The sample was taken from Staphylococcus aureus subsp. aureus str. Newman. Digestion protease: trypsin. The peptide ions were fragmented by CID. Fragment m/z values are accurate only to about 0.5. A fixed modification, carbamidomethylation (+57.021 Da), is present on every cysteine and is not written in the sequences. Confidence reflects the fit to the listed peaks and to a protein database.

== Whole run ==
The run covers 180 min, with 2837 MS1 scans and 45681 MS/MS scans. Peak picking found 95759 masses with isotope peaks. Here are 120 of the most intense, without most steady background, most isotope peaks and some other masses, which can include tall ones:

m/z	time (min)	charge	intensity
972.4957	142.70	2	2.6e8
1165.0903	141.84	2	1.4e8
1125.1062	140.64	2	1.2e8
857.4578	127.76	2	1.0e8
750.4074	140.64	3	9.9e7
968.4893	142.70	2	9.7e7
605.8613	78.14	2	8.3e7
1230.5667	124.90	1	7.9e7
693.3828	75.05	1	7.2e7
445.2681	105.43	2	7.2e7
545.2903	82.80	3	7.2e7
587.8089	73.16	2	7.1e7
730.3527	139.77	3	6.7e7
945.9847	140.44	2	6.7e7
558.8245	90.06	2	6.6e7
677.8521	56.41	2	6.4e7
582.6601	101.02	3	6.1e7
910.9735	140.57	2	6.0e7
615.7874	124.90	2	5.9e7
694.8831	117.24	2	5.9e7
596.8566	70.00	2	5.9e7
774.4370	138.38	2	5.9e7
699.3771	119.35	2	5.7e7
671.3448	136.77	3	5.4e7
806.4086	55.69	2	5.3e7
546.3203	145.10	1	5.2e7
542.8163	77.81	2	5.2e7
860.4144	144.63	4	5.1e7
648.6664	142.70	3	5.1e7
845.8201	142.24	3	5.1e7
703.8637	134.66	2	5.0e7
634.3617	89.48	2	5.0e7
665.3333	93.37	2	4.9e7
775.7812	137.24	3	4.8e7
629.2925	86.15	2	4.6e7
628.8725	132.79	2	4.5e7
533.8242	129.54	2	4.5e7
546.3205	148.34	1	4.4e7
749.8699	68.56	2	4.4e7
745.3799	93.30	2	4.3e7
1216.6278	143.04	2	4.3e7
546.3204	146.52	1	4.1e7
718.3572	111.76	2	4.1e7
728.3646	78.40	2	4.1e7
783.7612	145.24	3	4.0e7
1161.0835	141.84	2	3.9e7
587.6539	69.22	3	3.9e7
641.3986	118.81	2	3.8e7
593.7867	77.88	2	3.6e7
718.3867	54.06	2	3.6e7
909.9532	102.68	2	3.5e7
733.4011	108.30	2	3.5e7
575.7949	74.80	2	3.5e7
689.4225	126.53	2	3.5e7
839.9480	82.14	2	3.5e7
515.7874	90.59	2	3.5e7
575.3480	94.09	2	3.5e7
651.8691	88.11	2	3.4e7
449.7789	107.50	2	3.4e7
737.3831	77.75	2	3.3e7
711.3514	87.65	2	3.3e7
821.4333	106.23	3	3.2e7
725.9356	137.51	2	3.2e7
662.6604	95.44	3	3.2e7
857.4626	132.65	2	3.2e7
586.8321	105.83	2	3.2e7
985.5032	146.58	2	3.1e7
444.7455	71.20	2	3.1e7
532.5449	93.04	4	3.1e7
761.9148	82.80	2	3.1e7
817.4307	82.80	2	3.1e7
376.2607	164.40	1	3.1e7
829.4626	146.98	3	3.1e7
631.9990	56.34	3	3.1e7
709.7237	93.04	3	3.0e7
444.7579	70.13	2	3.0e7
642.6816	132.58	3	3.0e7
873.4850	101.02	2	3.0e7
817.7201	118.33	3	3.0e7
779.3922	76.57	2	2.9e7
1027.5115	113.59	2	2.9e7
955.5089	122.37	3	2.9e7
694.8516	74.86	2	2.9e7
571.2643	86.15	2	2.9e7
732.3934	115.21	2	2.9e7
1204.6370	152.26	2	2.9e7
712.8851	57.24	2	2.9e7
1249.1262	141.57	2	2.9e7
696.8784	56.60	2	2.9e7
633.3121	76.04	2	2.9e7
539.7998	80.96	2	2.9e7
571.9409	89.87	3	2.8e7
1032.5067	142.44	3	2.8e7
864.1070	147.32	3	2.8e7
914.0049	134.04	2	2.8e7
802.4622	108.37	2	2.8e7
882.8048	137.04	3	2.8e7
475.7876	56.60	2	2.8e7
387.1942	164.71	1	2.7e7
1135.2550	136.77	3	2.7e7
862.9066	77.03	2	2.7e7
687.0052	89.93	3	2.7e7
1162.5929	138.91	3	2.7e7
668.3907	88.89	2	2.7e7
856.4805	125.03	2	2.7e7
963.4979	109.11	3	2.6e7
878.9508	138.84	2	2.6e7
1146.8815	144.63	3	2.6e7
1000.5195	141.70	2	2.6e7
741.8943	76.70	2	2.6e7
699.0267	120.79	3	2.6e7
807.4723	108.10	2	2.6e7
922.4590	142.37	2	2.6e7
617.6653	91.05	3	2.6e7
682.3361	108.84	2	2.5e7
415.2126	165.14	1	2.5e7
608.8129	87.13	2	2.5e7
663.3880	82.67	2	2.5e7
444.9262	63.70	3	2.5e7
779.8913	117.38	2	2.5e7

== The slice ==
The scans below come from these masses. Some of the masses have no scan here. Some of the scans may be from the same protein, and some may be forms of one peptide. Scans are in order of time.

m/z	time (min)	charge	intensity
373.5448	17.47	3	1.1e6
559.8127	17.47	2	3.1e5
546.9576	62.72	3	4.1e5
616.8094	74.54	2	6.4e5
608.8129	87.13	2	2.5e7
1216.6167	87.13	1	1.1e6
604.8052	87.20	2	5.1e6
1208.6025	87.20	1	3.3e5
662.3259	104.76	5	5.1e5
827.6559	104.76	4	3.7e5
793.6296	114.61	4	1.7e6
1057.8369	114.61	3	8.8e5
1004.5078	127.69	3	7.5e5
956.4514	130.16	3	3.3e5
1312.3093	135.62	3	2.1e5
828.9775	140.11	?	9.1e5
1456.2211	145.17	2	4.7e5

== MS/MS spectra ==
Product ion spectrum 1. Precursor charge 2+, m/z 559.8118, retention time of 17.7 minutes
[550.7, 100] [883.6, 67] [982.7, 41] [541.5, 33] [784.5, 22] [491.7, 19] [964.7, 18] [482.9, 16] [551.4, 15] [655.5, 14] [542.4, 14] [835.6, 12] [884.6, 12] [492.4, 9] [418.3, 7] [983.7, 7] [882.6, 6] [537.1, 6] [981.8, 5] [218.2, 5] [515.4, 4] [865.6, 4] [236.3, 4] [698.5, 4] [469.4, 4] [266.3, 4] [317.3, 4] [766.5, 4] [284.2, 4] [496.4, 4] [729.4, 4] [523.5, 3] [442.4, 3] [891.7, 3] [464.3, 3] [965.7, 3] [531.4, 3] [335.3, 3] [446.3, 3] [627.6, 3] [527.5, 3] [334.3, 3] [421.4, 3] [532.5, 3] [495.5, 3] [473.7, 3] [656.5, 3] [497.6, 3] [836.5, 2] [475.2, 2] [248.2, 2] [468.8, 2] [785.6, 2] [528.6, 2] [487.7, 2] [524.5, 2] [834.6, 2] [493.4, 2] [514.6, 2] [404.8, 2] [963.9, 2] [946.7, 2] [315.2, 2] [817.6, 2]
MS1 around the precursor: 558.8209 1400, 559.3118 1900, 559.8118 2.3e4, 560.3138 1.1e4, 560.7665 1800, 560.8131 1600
Labelled peaks: 421.4 (y(3)) | 492.4 (y(4)) | 655.5 (y(5)) | 784.5 (y(6)) | 883.6 (y(7)) | 442.4 (y(7)²⁺) | 982.7 (y(8)) | 491.7 (y(8)²⁺) | 236.3 (b(2)) | 335.3 (b(3)) | 627.6 (b(5)) | 698.5 (b(6)) | 835.6 (b(7)) | 964.7 (b(8)) | 266.3 (y(2)-H2O) | 766.5 (y(6)-H2O) | 865.6 (y(7)-H2O) | 317.3 (b(3)-H2O) | 446.3 (b(4)-H2O) | 817.6 (b(7)-H2O) | 946.7 (b(8)-H2O) | 482.9 (b(8)²⁺ or y(8)-H2O²⁺) | 550.7 (prec-H2O²⁺) | 493.4 (y(4)+i) | 656.5 (y(5)+i) | 785.6 (y(6)+i) | 836.5 (b(7)+i) | 884.6 (y(7)+i) | 983.7 (y(8)+i)
Possible identities:
* K(+8.01)VVEYAHEK(+8.01)	high, 99%

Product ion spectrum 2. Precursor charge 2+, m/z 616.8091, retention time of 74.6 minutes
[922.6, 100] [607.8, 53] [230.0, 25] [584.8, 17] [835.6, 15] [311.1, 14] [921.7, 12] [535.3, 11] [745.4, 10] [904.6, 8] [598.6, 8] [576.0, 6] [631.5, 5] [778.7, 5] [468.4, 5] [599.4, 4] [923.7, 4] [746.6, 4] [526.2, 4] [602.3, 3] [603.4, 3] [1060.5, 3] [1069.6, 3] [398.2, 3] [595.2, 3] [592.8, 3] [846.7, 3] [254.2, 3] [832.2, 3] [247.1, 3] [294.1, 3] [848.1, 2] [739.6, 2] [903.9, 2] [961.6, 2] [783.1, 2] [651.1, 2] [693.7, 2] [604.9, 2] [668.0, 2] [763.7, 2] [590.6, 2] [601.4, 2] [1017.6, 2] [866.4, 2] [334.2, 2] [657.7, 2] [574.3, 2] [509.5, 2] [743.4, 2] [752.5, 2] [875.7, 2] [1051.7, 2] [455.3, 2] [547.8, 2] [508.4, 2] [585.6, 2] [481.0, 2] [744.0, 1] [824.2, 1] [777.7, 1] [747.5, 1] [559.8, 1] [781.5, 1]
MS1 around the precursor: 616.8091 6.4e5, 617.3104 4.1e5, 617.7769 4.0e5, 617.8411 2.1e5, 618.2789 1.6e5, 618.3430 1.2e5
Labelled peaks: 254.2 (y(2)) | 468.4 (y(4)) | 631.5 (y(5)) | 778.7 (y(6)) | 835.6 (y(7)) | 922.6 (y(8)) | 1069.6 (y(9)) | 535.3 (y(9)²⁺) | 311.1 (b(2)) | 398.2 (b(3)) | 602.3 (b(5)) | 904.6 (y(8)-H2O) | 961.6 (b(8)-H2O) | 1060.5 (b(9)-H2O) | 607.8 (prec-H2O²⁺) | 923.7 (y(8)+i)
Possible identities:
* YM(+15.99)SGFYTIVK(+8.01)	high, 99%

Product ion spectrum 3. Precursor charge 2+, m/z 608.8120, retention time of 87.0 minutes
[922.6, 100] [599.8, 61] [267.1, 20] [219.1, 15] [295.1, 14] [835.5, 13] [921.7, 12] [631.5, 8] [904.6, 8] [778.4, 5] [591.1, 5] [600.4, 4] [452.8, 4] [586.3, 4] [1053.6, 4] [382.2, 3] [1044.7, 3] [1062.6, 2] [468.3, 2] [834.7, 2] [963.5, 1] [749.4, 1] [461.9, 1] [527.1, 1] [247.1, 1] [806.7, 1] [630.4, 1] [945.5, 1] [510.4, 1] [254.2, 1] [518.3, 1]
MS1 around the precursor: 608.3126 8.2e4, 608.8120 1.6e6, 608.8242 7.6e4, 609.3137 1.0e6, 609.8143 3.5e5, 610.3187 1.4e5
Against scan 2, the neutral mass is about 15.99 Da lighter. Recurring here: scan 2's y(2), y(5), y(6), y(7) and y(8). Moved by the same mass: that scan's b(2) to 295.1, b(3) to 382.2, b(5) to 586.3, y(9) to 1053.6.
Labelled peaks: 254.2 (y(2)) | 631.5 (y(5)) | 778.4 (y(6)) | 835.5 (y(7)) | 922.6 (y(8)) | 1053.6 (y(9)) | 295.1 (b(2)) | 382.2 (b(3)) | 586.3 (b(5)) | 749.4 (b(6)) | 963.5 (b(8)) | 1062.6 (b(9)) | 904.6 (y(8)-H2O) | 452.8 (y(8)-H2O²⁺) | 945.5 (b(8)-H2O) | 1044.7 (b(9)-H2O) | 267.1 (a(2)) | 599.8 (prec-H2O²⁺)
Possible identities:
* YMSGFYTIVK(+8.01)	high, 99%

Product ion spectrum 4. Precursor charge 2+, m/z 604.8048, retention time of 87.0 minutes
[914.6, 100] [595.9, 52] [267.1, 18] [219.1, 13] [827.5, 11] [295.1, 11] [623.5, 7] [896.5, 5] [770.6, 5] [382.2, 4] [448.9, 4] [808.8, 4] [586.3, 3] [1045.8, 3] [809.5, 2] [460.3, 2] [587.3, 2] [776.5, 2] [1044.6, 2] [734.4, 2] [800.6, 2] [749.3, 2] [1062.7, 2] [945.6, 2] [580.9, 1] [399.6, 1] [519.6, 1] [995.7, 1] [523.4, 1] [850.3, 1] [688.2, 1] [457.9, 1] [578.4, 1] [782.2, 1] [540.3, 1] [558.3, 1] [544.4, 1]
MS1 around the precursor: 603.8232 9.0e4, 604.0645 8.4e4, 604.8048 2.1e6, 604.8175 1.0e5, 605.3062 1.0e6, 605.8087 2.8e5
Compared with scan 3, the neutral mass is about 8.01 Da lighter. The peaks in common include scan 3's b(2), b(3), b(5) and b(6). Shifted by that mass: scan 3's y(5) to 623.5, y(6) to 770.6, y(7) to 827.5, y(8) to 914.6, y(9) to 1045.8.
Labelled peaks: 460.3 (y(4)) | 623.5 (y(5)) | 770.6 (y(6)) | 827.5 (y(7)) | 914.6 (y(8)) | 1045.8 (y(9)) | 295.1 (b(2)) | 382.2 (b(3)) | 586.3 (b(5)) | 749.3 (b(6)) | 809.5 (y(7)-H2O) | 896.5 (y(8)-H2O) | 448.9 (y(8)-H2O²⁺) | 1044.6 (b(9)-H2O) | 267.1 (a(2)) | 595.9 (prec-H2O²⁺)
Possible identities:
* YMSGFYTIVK	high, 99%

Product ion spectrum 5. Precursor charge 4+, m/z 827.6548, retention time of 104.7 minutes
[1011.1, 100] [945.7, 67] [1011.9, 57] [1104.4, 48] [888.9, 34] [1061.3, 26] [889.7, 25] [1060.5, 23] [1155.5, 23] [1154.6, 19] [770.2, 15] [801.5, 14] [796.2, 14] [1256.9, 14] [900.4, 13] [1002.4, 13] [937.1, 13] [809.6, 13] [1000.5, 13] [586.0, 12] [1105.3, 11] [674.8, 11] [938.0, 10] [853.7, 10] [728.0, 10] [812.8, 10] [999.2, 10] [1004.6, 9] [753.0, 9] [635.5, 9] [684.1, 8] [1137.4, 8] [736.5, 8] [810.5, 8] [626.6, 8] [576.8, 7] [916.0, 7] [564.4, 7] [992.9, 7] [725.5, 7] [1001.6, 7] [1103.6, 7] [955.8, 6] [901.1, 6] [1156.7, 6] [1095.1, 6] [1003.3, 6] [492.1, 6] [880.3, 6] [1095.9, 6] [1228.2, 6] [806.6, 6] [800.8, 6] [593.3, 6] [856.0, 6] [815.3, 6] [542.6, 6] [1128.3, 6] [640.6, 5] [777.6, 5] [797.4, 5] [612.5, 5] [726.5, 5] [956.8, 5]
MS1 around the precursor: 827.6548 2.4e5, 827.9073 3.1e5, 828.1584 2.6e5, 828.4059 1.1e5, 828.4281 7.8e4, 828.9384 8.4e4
Labelled peaks: 564.4 (y(5)) | 777.6 (y(7)) | 684.1 (y(12)²⁺) | 888.9 (y(16)²⁺) | 945.7 (y(17)²⁺) | 1011.1 (y(18)²⁺) | 1060.5 (y(19)²⁺) | 1104.4 (y(20)²⁺) | 1154.6 (y(21)²⁺) | 770.2 (y(21)³⁺) | 1228.2 (y(22)²⁺) | 1256.9 (y(23)²⁺) | 900.4 (y(25)³⁺) | 1004.6 (y(28)³⁺) | 725.5 (b(6)) | 1000.5 (b(9)) | 801.5 (b(22)³⁺) | 796.2 (b(7) or y(14)²⁺) | 1001.6 (b(9)+i)
Possible identities:
* CK(+8.01)EAIDAGFTSVMIDASHSPFEENVATTK(+8.01)K(+8.01)	high, 99%

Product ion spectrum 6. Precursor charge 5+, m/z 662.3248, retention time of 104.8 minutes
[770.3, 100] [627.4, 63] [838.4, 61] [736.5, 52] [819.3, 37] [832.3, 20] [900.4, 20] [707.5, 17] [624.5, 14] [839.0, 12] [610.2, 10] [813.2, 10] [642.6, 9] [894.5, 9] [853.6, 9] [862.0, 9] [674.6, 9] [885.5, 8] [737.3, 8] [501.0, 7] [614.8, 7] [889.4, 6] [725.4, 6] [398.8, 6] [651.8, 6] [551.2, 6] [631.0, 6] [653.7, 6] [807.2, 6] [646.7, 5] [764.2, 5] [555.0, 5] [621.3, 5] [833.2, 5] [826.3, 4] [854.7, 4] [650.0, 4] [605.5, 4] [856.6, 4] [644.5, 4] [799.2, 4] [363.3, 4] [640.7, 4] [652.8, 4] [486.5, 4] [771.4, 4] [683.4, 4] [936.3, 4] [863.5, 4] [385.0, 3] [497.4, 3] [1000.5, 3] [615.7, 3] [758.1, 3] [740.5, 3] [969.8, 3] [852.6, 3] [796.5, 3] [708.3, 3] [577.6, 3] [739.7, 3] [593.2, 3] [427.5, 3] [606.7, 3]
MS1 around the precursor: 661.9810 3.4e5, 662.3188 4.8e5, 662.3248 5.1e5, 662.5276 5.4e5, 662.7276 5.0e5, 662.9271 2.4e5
Same neutral mass as scan 5, in a different charge state and at about the same time. Shared peaks include scan 5's b(6), b(9), y(21)³⁺ and y(25)³⁺.
Labelled peaks: 674.6 (y(18)³⁺) | 736.5 (y(20)³⁺) | 770.3 (y(21)³⁺) | 819.3 (y(22)³⁺) | 838.4 (y(23)³⁺) | 862.0 (y(24)³⁺) | 900.4 (y(25)³⁺) | 497.4 (b(4)) | 610.2 (b(5)) | 725.4 (b(6)) | 796.5 (b(7)) | 853.6 (b(8)) | 1000.5 (b(9)) | 707.5 (y(19)³⁺ or b(6)-H2O) | 854.7 (b(8)+i)
Possible identities:
* CK(+8.01)EAIDAGFTSVMIDASHSPFEENVATTK(+8.01)K(+8.01)	high, 99%

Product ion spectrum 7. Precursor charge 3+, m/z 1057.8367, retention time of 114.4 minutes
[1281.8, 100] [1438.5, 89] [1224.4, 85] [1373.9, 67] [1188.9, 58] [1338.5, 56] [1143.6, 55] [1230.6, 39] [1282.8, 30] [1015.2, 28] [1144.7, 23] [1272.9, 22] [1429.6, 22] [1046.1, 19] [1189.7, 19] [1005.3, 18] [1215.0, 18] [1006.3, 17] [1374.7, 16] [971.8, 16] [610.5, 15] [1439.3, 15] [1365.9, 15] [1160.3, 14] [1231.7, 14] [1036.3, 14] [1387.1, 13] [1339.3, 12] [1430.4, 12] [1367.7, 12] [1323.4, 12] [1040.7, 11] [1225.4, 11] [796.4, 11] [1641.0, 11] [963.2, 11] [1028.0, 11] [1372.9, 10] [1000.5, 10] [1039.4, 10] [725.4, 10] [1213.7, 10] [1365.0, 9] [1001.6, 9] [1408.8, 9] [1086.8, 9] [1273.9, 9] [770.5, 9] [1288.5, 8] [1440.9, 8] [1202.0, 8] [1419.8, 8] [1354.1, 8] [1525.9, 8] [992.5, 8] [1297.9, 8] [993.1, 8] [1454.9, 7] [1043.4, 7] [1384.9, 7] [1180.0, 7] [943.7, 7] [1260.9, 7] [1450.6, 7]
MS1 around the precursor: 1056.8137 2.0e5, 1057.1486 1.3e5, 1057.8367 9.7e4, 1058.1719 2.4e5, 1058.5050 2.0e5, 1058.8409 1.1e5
Compared with scan 6, the neutral mass is about 136.10 Da lighter. Shared peaks include scan 6's b(5), b(6), b(7) and b(9).
Labelled peaks: 770.5 (y(7)) | 1143.6 (y(10)) | 1230.6 (y(11)) | 1367.7 (y(12)) | 1454.9 (y(13)) | 1525.9 (y(14)) | 992.5 (y(18)²⁺) | 1036.3 (y(19)²⁺) | 1086.8 (y(20)²⁺) | 1160.3 (y(21)²⁺) | 1188.9 (y(22)²⁺) | 1224.4 (y(23)²⁺) | 1281.8 (y(24)²⁺) | 1338.5 (y(25)²⁺) | 1373.9 (y(26)²⁺) | 1438.5 (y(27)²⁺) | 610.5 (b(5)) | 725.4 (b(6)) | 796.4 (b(7)) | 1000.5 (b(9)) | 971.8 (b(18)²⁺) | 1015.2 (b(19)²⁺) | 1202.0 (b(22)²⁺) | 1323.4 (b(24)²⁺) | 1372.9 (b(25)²⁺) | 1213.7 (y(11)-NH3) | 1144.7 (y(10)+i) | 1231.7 (y(11)+i)
Possible identities:
* CK(+8.01)EAIDAGFTSVMIDASHSPFEENVATTK(+8.01)	high, 99%

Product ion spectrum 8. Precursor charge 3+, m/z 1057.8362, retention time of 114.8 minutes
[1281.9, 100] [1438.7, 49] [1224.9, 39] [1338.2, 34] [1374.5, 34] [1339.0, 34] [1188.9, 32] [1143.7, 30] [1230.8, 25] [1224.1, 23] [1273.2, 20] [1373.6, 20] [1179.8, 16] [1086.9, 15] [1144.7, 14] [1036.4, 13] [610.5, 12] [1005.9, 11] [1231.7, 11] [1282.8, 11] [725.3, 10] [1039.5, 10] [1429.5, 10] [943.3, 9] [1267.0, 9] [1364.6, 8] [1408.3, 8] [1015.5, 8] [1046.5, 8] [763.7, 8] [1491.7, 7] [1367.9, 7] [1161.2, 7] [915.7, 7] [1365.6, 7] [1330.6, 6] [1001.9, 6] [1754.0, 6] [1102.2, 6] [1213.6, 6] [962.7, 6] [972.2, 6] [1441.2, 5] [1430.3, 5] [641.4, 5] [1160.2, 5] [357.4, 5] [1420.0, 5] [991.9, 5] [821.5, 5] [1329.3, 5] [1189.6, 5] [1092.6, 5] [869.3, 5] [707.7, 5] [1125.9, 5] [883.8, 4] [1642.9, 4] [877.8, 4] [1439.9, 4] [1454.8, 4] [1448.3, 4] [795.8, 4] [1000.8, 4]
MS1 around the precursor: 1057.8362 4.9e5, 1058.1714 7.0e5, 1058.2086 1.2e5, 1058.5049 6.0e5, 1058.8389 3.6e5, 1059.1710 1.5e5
Same precursor as scan 7 and at about the same time. Recurring here: scan 7's y(20)²⁺, y(21)²⁺, y(22)²⁺, y(23)²⁺, y(24)²⁺, y(25)²⁺, y(26)²⁺ and y(27)²⁺.
Labelled peaks: 357.4 (y(3)) | 641.4 (y(6)) | 1046.5 (y(9)) | 1143.7 (y(10)) | 1230.8 (y(11)) | 1367.9 (y(12)) | 1454.8 (y(13)) | 763.7 (y(14)²⁺) | 1754.0 (y(16)) | 877.8 (y(16)²⁺) | 943.3 (y(17)²⁺) | 1036.4 (y(19)²⁺) | 1086.9 (y(20)²⁺) | 1160.2 (y(21)²⁺) | 1188.9 (y(22)²⁺) | 1224.1 (y(23)²⁺) | 1281.9 (y(24)²⁺) | 1338.2 (y(25)²⁺) | 1373.6 (y(26)²⁺) | 1438.7 (y(27)²⁺) | 610.5 (b(5)) | 1408.3 (b(26)²⁺) | 1125.9 (y(10)-H2O) | 1213.6 (y(11)-NH3) | 1179.8 (y(22)-H2O²⁺) | 1329.3 (y(25)-H2O²⁺) | 1429.5 (y(27)-H2O²⁺) | 962.7 (b(18)-H2O²⁺) | 1364.6 (b(25)-NH3²⁺ or y(26)-H2O²⁺) | 1144.7 (y(10)+i) | 1231.7 (y(11)+i)
Possible identities:
* CK(+8.01)EAIDAGFTSVMIDASHSPFEENVATTK(+8.01)	high, 99%

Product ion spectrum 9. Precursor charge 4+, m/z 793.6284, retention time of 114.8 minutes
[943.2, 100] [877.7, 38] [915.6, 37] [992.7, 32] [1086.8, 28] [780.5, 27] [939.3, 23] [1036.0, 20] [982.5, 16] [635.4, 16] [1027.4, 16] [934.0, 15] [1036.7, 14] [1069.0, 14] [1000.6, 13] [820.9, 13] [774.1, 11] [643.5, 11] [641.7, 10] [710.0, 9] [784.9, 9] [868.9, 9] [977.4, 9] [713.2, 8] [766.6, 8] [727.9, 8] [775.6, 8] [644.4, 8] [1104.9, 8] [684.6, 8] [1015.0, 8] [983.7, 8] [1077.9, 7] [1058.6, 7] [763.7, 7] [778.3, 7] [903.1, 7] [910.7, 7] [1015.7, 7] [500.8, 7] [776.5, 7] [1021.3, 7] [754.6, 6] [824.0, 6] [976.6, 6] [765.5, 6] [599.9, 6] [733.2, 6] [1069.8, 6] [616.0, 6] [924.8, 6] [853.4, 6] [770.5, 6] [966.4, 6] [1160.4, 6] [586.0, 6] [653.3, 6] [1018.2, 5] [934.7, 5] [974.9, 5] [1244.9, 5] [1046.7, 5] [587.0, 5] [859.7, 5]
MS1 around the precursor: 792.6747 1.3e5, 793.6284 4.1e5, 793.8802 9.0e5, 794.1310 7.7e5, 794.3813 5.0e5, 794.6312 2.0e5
The same neutral mass as scan 8, in a different charge state and at about the same time. Recurring here: that scan's y(9), y(16)²⁺, y(17)²⁺, y(19)²⁺ and y(20)²⁺.
Labelled peaks: 770.5 (y(7)) | 1046.7 (y(9)) | 727.9 (y(13)²⁺) | 820.9 (y(15)²⁺) | 877.7 (y(16)²⁺) | 943.2 (y(17)²⁺) | 992.7 (y(18)²⁺) | 1036.0 (y(19)²⁺) | 1086.8 (y(20)²⁺) | 774.1 (y(21)³⁺) | 853.4 (b(8)) | 1000.6 (b(9)) | 710.0 (b(13)²⁺) | 766.6 (b(14)²⁺) | 824.0 (b(15)²⁺) | 903.1 (b(17)²⁺) | 1015.0 (b(19)²⁺) | 915.6 (b(25)³⁺) | 939.3 (b(26)³⁺) | 934.0 (y(17)-H2O²⁺) | 982.5 (b(9)-H2O)
Possible identities:
* CK(+8.01)EAIDAGFTSVMIDASHSPFEENVATTK(+8.01)	high, 99%

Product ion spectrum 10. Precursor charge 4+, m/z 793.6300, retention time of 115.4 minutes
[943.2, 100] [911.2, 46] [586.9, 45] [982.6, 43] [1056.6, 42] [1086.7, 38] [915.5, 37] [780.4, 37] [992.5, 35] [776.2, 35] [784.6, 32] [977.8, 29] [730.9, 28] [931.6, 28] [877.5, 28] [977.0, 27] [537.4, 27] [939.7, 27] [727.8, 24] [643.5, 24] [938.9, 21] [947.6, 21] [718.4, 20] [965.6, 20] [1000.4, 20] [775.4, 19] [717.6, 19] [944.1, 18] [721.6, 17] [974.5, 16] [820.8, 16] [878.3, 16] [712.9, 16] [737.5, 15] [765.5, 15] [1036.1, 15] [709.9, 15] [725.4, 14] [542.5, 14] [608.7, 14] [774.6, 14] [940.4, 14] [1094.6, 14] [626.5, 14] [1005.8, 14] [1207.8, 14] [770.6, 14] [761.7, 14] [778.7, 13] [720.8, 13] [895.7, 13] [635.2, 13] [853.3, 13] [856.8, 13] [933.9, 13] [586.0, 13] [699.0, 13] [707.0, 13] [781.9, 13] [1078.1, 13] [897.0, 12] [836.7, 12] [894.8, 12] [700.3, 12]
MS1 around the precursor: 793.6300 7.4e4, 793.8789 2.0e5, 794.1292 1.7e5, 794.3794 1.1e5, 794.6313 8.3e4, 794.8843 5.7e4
Same neutral mass as scan 7, in a different charge state. Recurring here: scan 7's b(6), b(9), y(18)²⁺, y(19)²⁺ and y(20)²⁺.
Labelled peaks: 820.8 (y(15)²⁺) | 877.5 (y(16)²⁺) | 943.2 (y(17)²⁺) | 992.5 (y(18)²⁺) | 1036.1 (y(19)²⁺) | 1086.7 (y(20)²⁺) | 725.4 (b(6)) | 853.3 (b(8)) | 1000.4 (b(9)) | 915.5 (b(25)³⁺)
Possible identities:
* CK(+8.01)EAIDAGFTSVMIDASHSPFEENVATTK(+8.01)	fairly high, 90%

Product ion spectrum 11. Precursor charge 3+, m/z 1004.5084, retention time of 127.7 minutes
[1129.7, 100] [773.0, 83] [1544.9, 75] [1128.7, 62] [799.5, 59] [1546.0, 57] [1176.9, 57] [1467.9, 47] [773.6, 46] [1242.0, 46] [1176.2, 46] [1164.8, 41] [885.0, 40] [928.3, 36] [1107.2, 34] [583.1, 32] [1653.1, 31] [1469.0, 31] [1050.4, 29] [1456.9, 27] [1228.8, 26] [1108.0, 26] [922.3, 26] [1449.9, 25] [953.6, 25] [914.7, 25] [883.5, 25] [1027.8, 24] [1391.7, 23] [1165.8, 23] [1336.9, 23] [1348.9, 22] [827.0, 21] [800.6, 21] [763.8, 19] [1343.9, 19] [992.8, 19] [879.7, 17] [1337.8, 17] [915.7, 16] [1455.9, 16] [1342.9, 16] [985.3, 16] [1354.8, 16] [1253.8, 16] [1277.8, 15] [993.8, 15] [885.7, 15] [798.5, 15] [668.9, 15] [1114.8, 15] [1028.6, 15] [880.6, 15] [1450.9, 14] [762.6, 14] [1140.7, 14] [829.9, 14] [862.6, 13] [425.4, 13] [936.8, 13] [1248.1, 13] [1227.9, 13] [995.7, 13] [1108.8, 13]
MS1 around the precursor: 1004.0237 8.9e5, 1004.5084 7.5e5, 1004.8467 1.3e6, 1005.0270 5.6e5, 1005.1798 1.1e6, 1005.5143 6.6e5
Labelled peaks: 799.5 (y(7)) | 914.7 (y(8)) | 1027.8 (y(9)) | 1164.8 (y(10)) | 583.1 (y(10)²⁺) | 1277.8 (y(11)) | 1348.9 (y(12)) | 1544.9 (y(14)) | 773.0 (y(14)²⁺) | 829.9 (y(15)²⁺) | 936.8 (y(17)²⁺) | 1050.4 (y(19)²⁺) | 1242.0 (y(22)²⁺) | 885.0 (y(24)³⁺) | 1391.7 (y(25)²⁺) | 798.5 (b(7)) | 1140.7 (b(10)) | 1253.8 (b(11)) | 1354.8 (b(12)) | 1467.9 (b(13)) | 1107.2 (b(20)²⁺) | 1248.1 (b(23)²⁺) | 953.6 (b(26)³⁺) | 1336.9 (b(12)-H2O) | 1449.9 (b(13)-H2O) | 800.6 (y(7)+i) | 915.7 (y(8)+i) | 1028.6 (y(9)+i) | 1165.8 (y(10)+i) | 1337.8 (b(12)-H2O+i) | 1450.9 (b(13)-H2O+i) | 1469.0 (b(13)+i) | 1546.0 (y(14)+i)
Possible identities:
* MVEGLMHDLNITIPVAIHLDHGSSFEK(+8.01)	high, 99%

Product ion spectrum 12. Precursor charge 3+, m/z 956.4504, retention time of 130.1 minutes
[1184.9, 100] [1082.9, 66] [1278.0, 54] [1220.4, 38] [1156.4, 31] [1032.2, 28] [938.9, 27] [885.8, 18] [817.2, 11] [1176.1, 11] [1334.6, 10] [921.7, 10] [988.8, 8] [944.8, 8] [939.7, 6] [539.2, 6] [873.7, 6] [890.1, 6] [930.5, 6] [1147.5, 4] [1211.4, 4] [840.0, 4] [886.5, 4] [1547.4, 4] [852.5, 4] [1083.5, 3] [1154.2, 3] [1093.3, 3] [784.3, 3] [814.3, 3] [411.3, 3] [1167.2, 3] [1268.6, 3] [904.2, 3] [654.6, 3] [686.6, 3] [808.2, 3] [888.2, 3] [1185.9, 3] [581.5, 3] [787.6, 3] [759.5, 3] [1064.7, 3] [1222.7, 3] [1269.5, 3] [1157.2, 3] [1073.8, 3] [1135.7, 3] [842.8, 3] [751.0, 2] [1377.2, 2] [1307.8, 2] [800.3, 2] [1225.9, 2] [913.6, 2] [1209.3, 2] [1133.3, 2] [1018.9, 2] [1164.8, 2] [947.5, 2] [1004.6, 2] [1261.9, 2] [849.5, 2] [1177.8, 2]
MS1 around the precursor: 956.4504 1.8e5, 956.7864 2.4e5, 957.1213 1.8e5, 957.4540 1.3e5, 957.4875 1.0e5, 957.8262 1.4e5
Labelled peaks: 1135.7 (y(10)) | 1222.7 (y(11)) | 759.5 (y(14)²⁺) | 817.2 (y(15)²⁺) | 938.9 (y(17)²⁺) | 1032.2 (y(19)²⁺) | 1082.9 (y(20)²⁺) | 1156.4 (y(21)²⁺) | 1184.9 (y(22)²⁺) | 1220.4 (y(23)²⁺) | 1278.0 (y(24)²⁺) | 988.8 (y(18)²⁺ or b(19)²⁺)
Possible identities:
* EAIDAGFTSVMIDASHSPFEENVATTK	high, 99%

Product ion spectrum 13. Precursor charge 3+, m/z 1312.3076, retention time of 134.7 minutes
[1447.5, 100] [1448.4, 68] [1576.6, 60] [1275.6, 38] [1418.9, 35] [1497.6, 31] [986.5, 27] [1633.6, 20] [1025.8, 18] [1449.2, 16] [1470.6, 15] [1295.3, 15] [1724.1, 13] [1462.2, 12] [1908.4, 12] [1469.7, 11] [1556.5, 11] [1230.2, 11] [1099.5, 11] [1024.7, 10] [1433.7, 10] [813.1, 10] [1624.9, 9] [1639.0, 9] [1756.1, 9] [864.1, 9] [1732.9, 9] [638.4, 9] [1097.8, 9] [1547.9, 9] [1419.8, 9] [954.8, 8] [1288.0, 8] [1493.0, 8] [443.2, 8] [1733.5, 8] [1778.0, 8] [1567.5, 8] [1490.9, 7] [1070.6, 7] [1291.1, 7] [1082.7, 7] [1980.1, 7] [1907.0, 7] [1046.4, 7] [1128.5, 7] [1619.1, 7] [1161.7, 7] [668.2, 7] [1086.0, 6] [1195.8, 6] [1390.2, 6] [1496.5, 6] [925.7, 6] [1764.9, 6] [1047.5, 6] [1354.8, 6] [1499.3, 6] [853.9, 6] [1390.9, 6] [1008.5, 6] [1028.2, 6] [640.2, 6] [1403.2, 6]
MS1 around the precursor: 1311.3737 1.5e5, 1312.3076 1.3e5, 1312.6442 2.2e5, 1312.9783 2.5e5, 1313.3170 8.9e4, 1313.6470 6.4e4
Labelled peaks: 1275.6 (y(10)) | 638.4 (y(10)²⁺) | 1390.9 (y(11)) | 1624.9 (y(13)) | 813.1 (y(13)²⁺) | 954.8 (y(16)²⁺) | 1390.2 (y(24)²⁺) | 1418.9 (y(25)²⁺) | 1161.7 (y(9)-NH3) | 925.7 (b(10)-H2O) | 1024.7 (b(11)-H2O or y(8)-H2O) | 1099.5 (b(12) or b(23)²⁺) | 1447.5 (y(26)²⁺ or b(29)²⁺)
Possible identities:
* GVSVEAELGTVGGQEDDVVADGIIYADPK(+8.01)ECQELVEK(+8.01)	fairly high, 90%

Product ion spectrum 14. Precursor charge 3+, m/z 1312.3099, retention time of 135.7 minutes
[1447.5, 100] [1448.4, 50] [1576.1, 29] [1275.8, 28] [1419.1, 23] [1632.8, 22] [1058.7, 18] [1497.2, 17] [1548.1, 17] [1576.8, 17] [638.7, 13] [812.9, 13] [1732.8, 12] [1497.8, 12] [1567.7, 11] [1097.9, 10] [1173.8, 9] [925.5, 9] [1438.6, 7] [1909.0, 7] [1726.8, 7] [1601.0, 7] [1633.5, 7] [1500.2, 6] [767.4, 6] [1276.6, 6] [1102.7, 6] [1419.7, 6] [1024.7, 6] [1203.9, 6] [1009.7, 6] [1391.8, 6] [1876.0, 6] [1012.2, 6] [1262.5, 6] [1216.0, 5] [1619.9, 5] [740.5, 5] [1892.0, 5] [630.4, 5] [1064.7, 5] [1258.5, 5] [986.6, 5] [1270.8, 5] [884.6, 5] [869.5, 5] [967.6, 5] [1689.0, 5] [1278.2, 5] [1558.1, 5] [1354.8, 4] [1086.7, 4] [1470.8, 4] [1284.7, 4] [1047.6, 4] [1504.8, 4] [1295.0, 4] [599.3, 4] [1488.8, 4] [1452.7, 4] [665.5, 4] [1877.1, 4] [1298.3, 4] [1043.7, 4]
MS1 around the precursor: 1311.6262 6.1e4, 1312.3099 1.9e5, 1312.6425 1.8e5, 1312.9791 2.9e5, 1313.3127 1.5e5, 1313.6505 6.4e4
Same precursor as scan 13. Recurring here: that scan's y(10), y(10)²⁺, y(13)²⁺ and y(25)²⁺.
Labelled peaks: 1275.8 (y(10)) | 638.7 (y(10)²⁺) | 812.9 (y(13)²⁺) | 869.5 (y(14)²⁺) | 1012.2 (y(17)²⁺) | 1047.6 (y(18)²⁺) | 1419.1 (y(25)²⁺) | 1497.2 (y(27)²⁺) | 1576.1 (y(29)²⁺) | 1632.8 (y(30)²⁺) | 1732.8 (y(32)²⁺) | 1284.7 (b(14)) | 767.4 (b(8)-H2O) | 925.5 (b(10)-H2O) | 1447.5 (b(29)²⁺ or y(26)²⁺) | 1276.6 (y(10)+i)
Possible identities:
* GVSVEAELGTVGGQEDDVVADGIIYADPK(+8.01)ECQELVEK(+8.01)	fairly high, 90%

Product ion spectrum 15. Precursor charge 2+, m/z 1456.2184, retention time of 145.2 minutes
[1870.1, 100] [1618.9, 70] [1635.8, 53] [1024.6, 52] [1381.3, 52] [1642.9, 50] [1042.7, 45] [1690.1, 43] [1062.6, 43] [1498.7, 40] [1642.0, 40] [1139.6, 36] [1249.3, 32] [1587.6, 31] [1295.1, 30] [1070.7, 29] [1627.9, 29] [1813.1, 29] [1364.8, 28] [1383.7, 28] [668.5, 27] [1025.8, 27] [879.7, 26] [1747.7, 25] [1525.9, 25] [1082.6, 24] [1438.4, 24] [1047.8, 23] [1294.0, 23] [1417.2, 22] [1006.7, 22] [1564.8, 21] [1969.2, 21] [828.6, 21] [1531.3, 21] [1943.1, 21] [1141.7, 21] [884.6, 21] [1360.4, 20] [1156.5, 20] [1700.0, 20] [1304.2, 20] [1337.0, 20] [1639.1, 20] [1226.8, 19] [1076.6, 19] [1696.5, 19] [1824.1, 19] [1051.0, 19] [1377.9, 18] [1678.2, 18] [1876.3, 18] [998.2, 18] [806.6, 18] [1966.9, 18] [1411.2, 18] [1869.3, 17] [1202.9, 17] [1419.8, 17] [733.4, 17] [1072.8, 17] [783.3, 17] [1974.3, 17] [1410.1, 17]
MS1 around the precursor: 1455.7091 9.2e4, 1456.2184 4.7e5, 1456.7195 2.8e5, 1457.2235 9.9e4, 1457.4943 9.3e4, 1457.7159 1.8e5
Labelled peaks: 884.6 (y(8)) | 1070.7 (y(10)) | 1383.7 (y(13)) | 1498.7 (y(14)) | 1627.9 (y(15)) | 1813.1 (y(17)) | 1870.1 (y(18)) | 1969.2 (y(19)) | 1042.7 (b(11)) | 1156.5 (b(13)) | 1024.6 (b(11)-H2O)
Possible identities:
* GVSVEAELGTVGGQEDDVVADGIIYADPK(+8.01)	medium, 80%

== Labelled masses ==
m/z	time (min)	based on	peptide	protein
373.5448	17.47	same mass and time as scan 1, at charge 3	K(+8.01)VVEYAHEK(+8.01)	fba
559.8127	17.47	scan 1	K(+8.01)VVEYAHEK(+8.01)	fba
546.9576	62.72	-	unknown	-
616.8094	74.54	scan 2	YM(+15.99)SGFYTIVK(+8.01)	fba
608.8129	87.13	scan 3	YMSGFYTIVK(+8.01)	fba
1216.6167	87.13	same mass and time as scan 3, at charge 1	YMSGFYTIVK(+8.01)	fba
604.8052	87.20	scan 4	YMSGFYTIVK	fba
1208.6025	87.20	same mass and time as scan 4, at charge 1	YMSGFYTIVK	fba
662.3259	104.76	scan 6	CK(+8.01)EAIDAGFTSVMIDASHSPFEENVATTK(+8.01)K(+8.01)	fba
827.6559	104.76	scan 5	CK(+8.01)EAIDAGFTSVMIDASHSPFEENVATTK(+8.01)K(+8.01)	fba
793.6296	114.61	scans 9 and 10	CK(+8.01)EAIDAGFTSVMIDASHSPFEENVATTK(+8.01)	fba
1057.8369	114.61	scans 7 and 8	CK(+8.01)EAIDAGFTSVMIDASHSPFEENVATTK(+8.01)	fba
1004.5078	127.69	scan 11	MVEGLMHDLNITIPVAIHLDHGSSFEK(+8.01)	fba
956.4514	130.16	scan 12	EAIDAGFTSVMIDASHSPFEENVATTK	fba
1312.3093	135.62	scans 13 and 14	GVSVEAELGTVGGQEDDVVADGIIYADPK(+8.01)ECQELVEK(+8.01)	fba
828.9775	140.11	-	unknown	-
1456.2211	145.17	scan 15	GVSVEAELGTVGGQEDDVVADGIIYADPK(+8.01) (uncertain)	fba, if the peptide is right

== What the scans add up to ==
- Scans 1, 2, 3, 4, 5, 6, 7, 8, 9, 10, 11, 12, 13 and 14: 7 peptides of Fructose-bisphosphate aldolase (fba, P67477). These scans cover residues 56-167 of its 286 residues. Scan 15 may belong here too.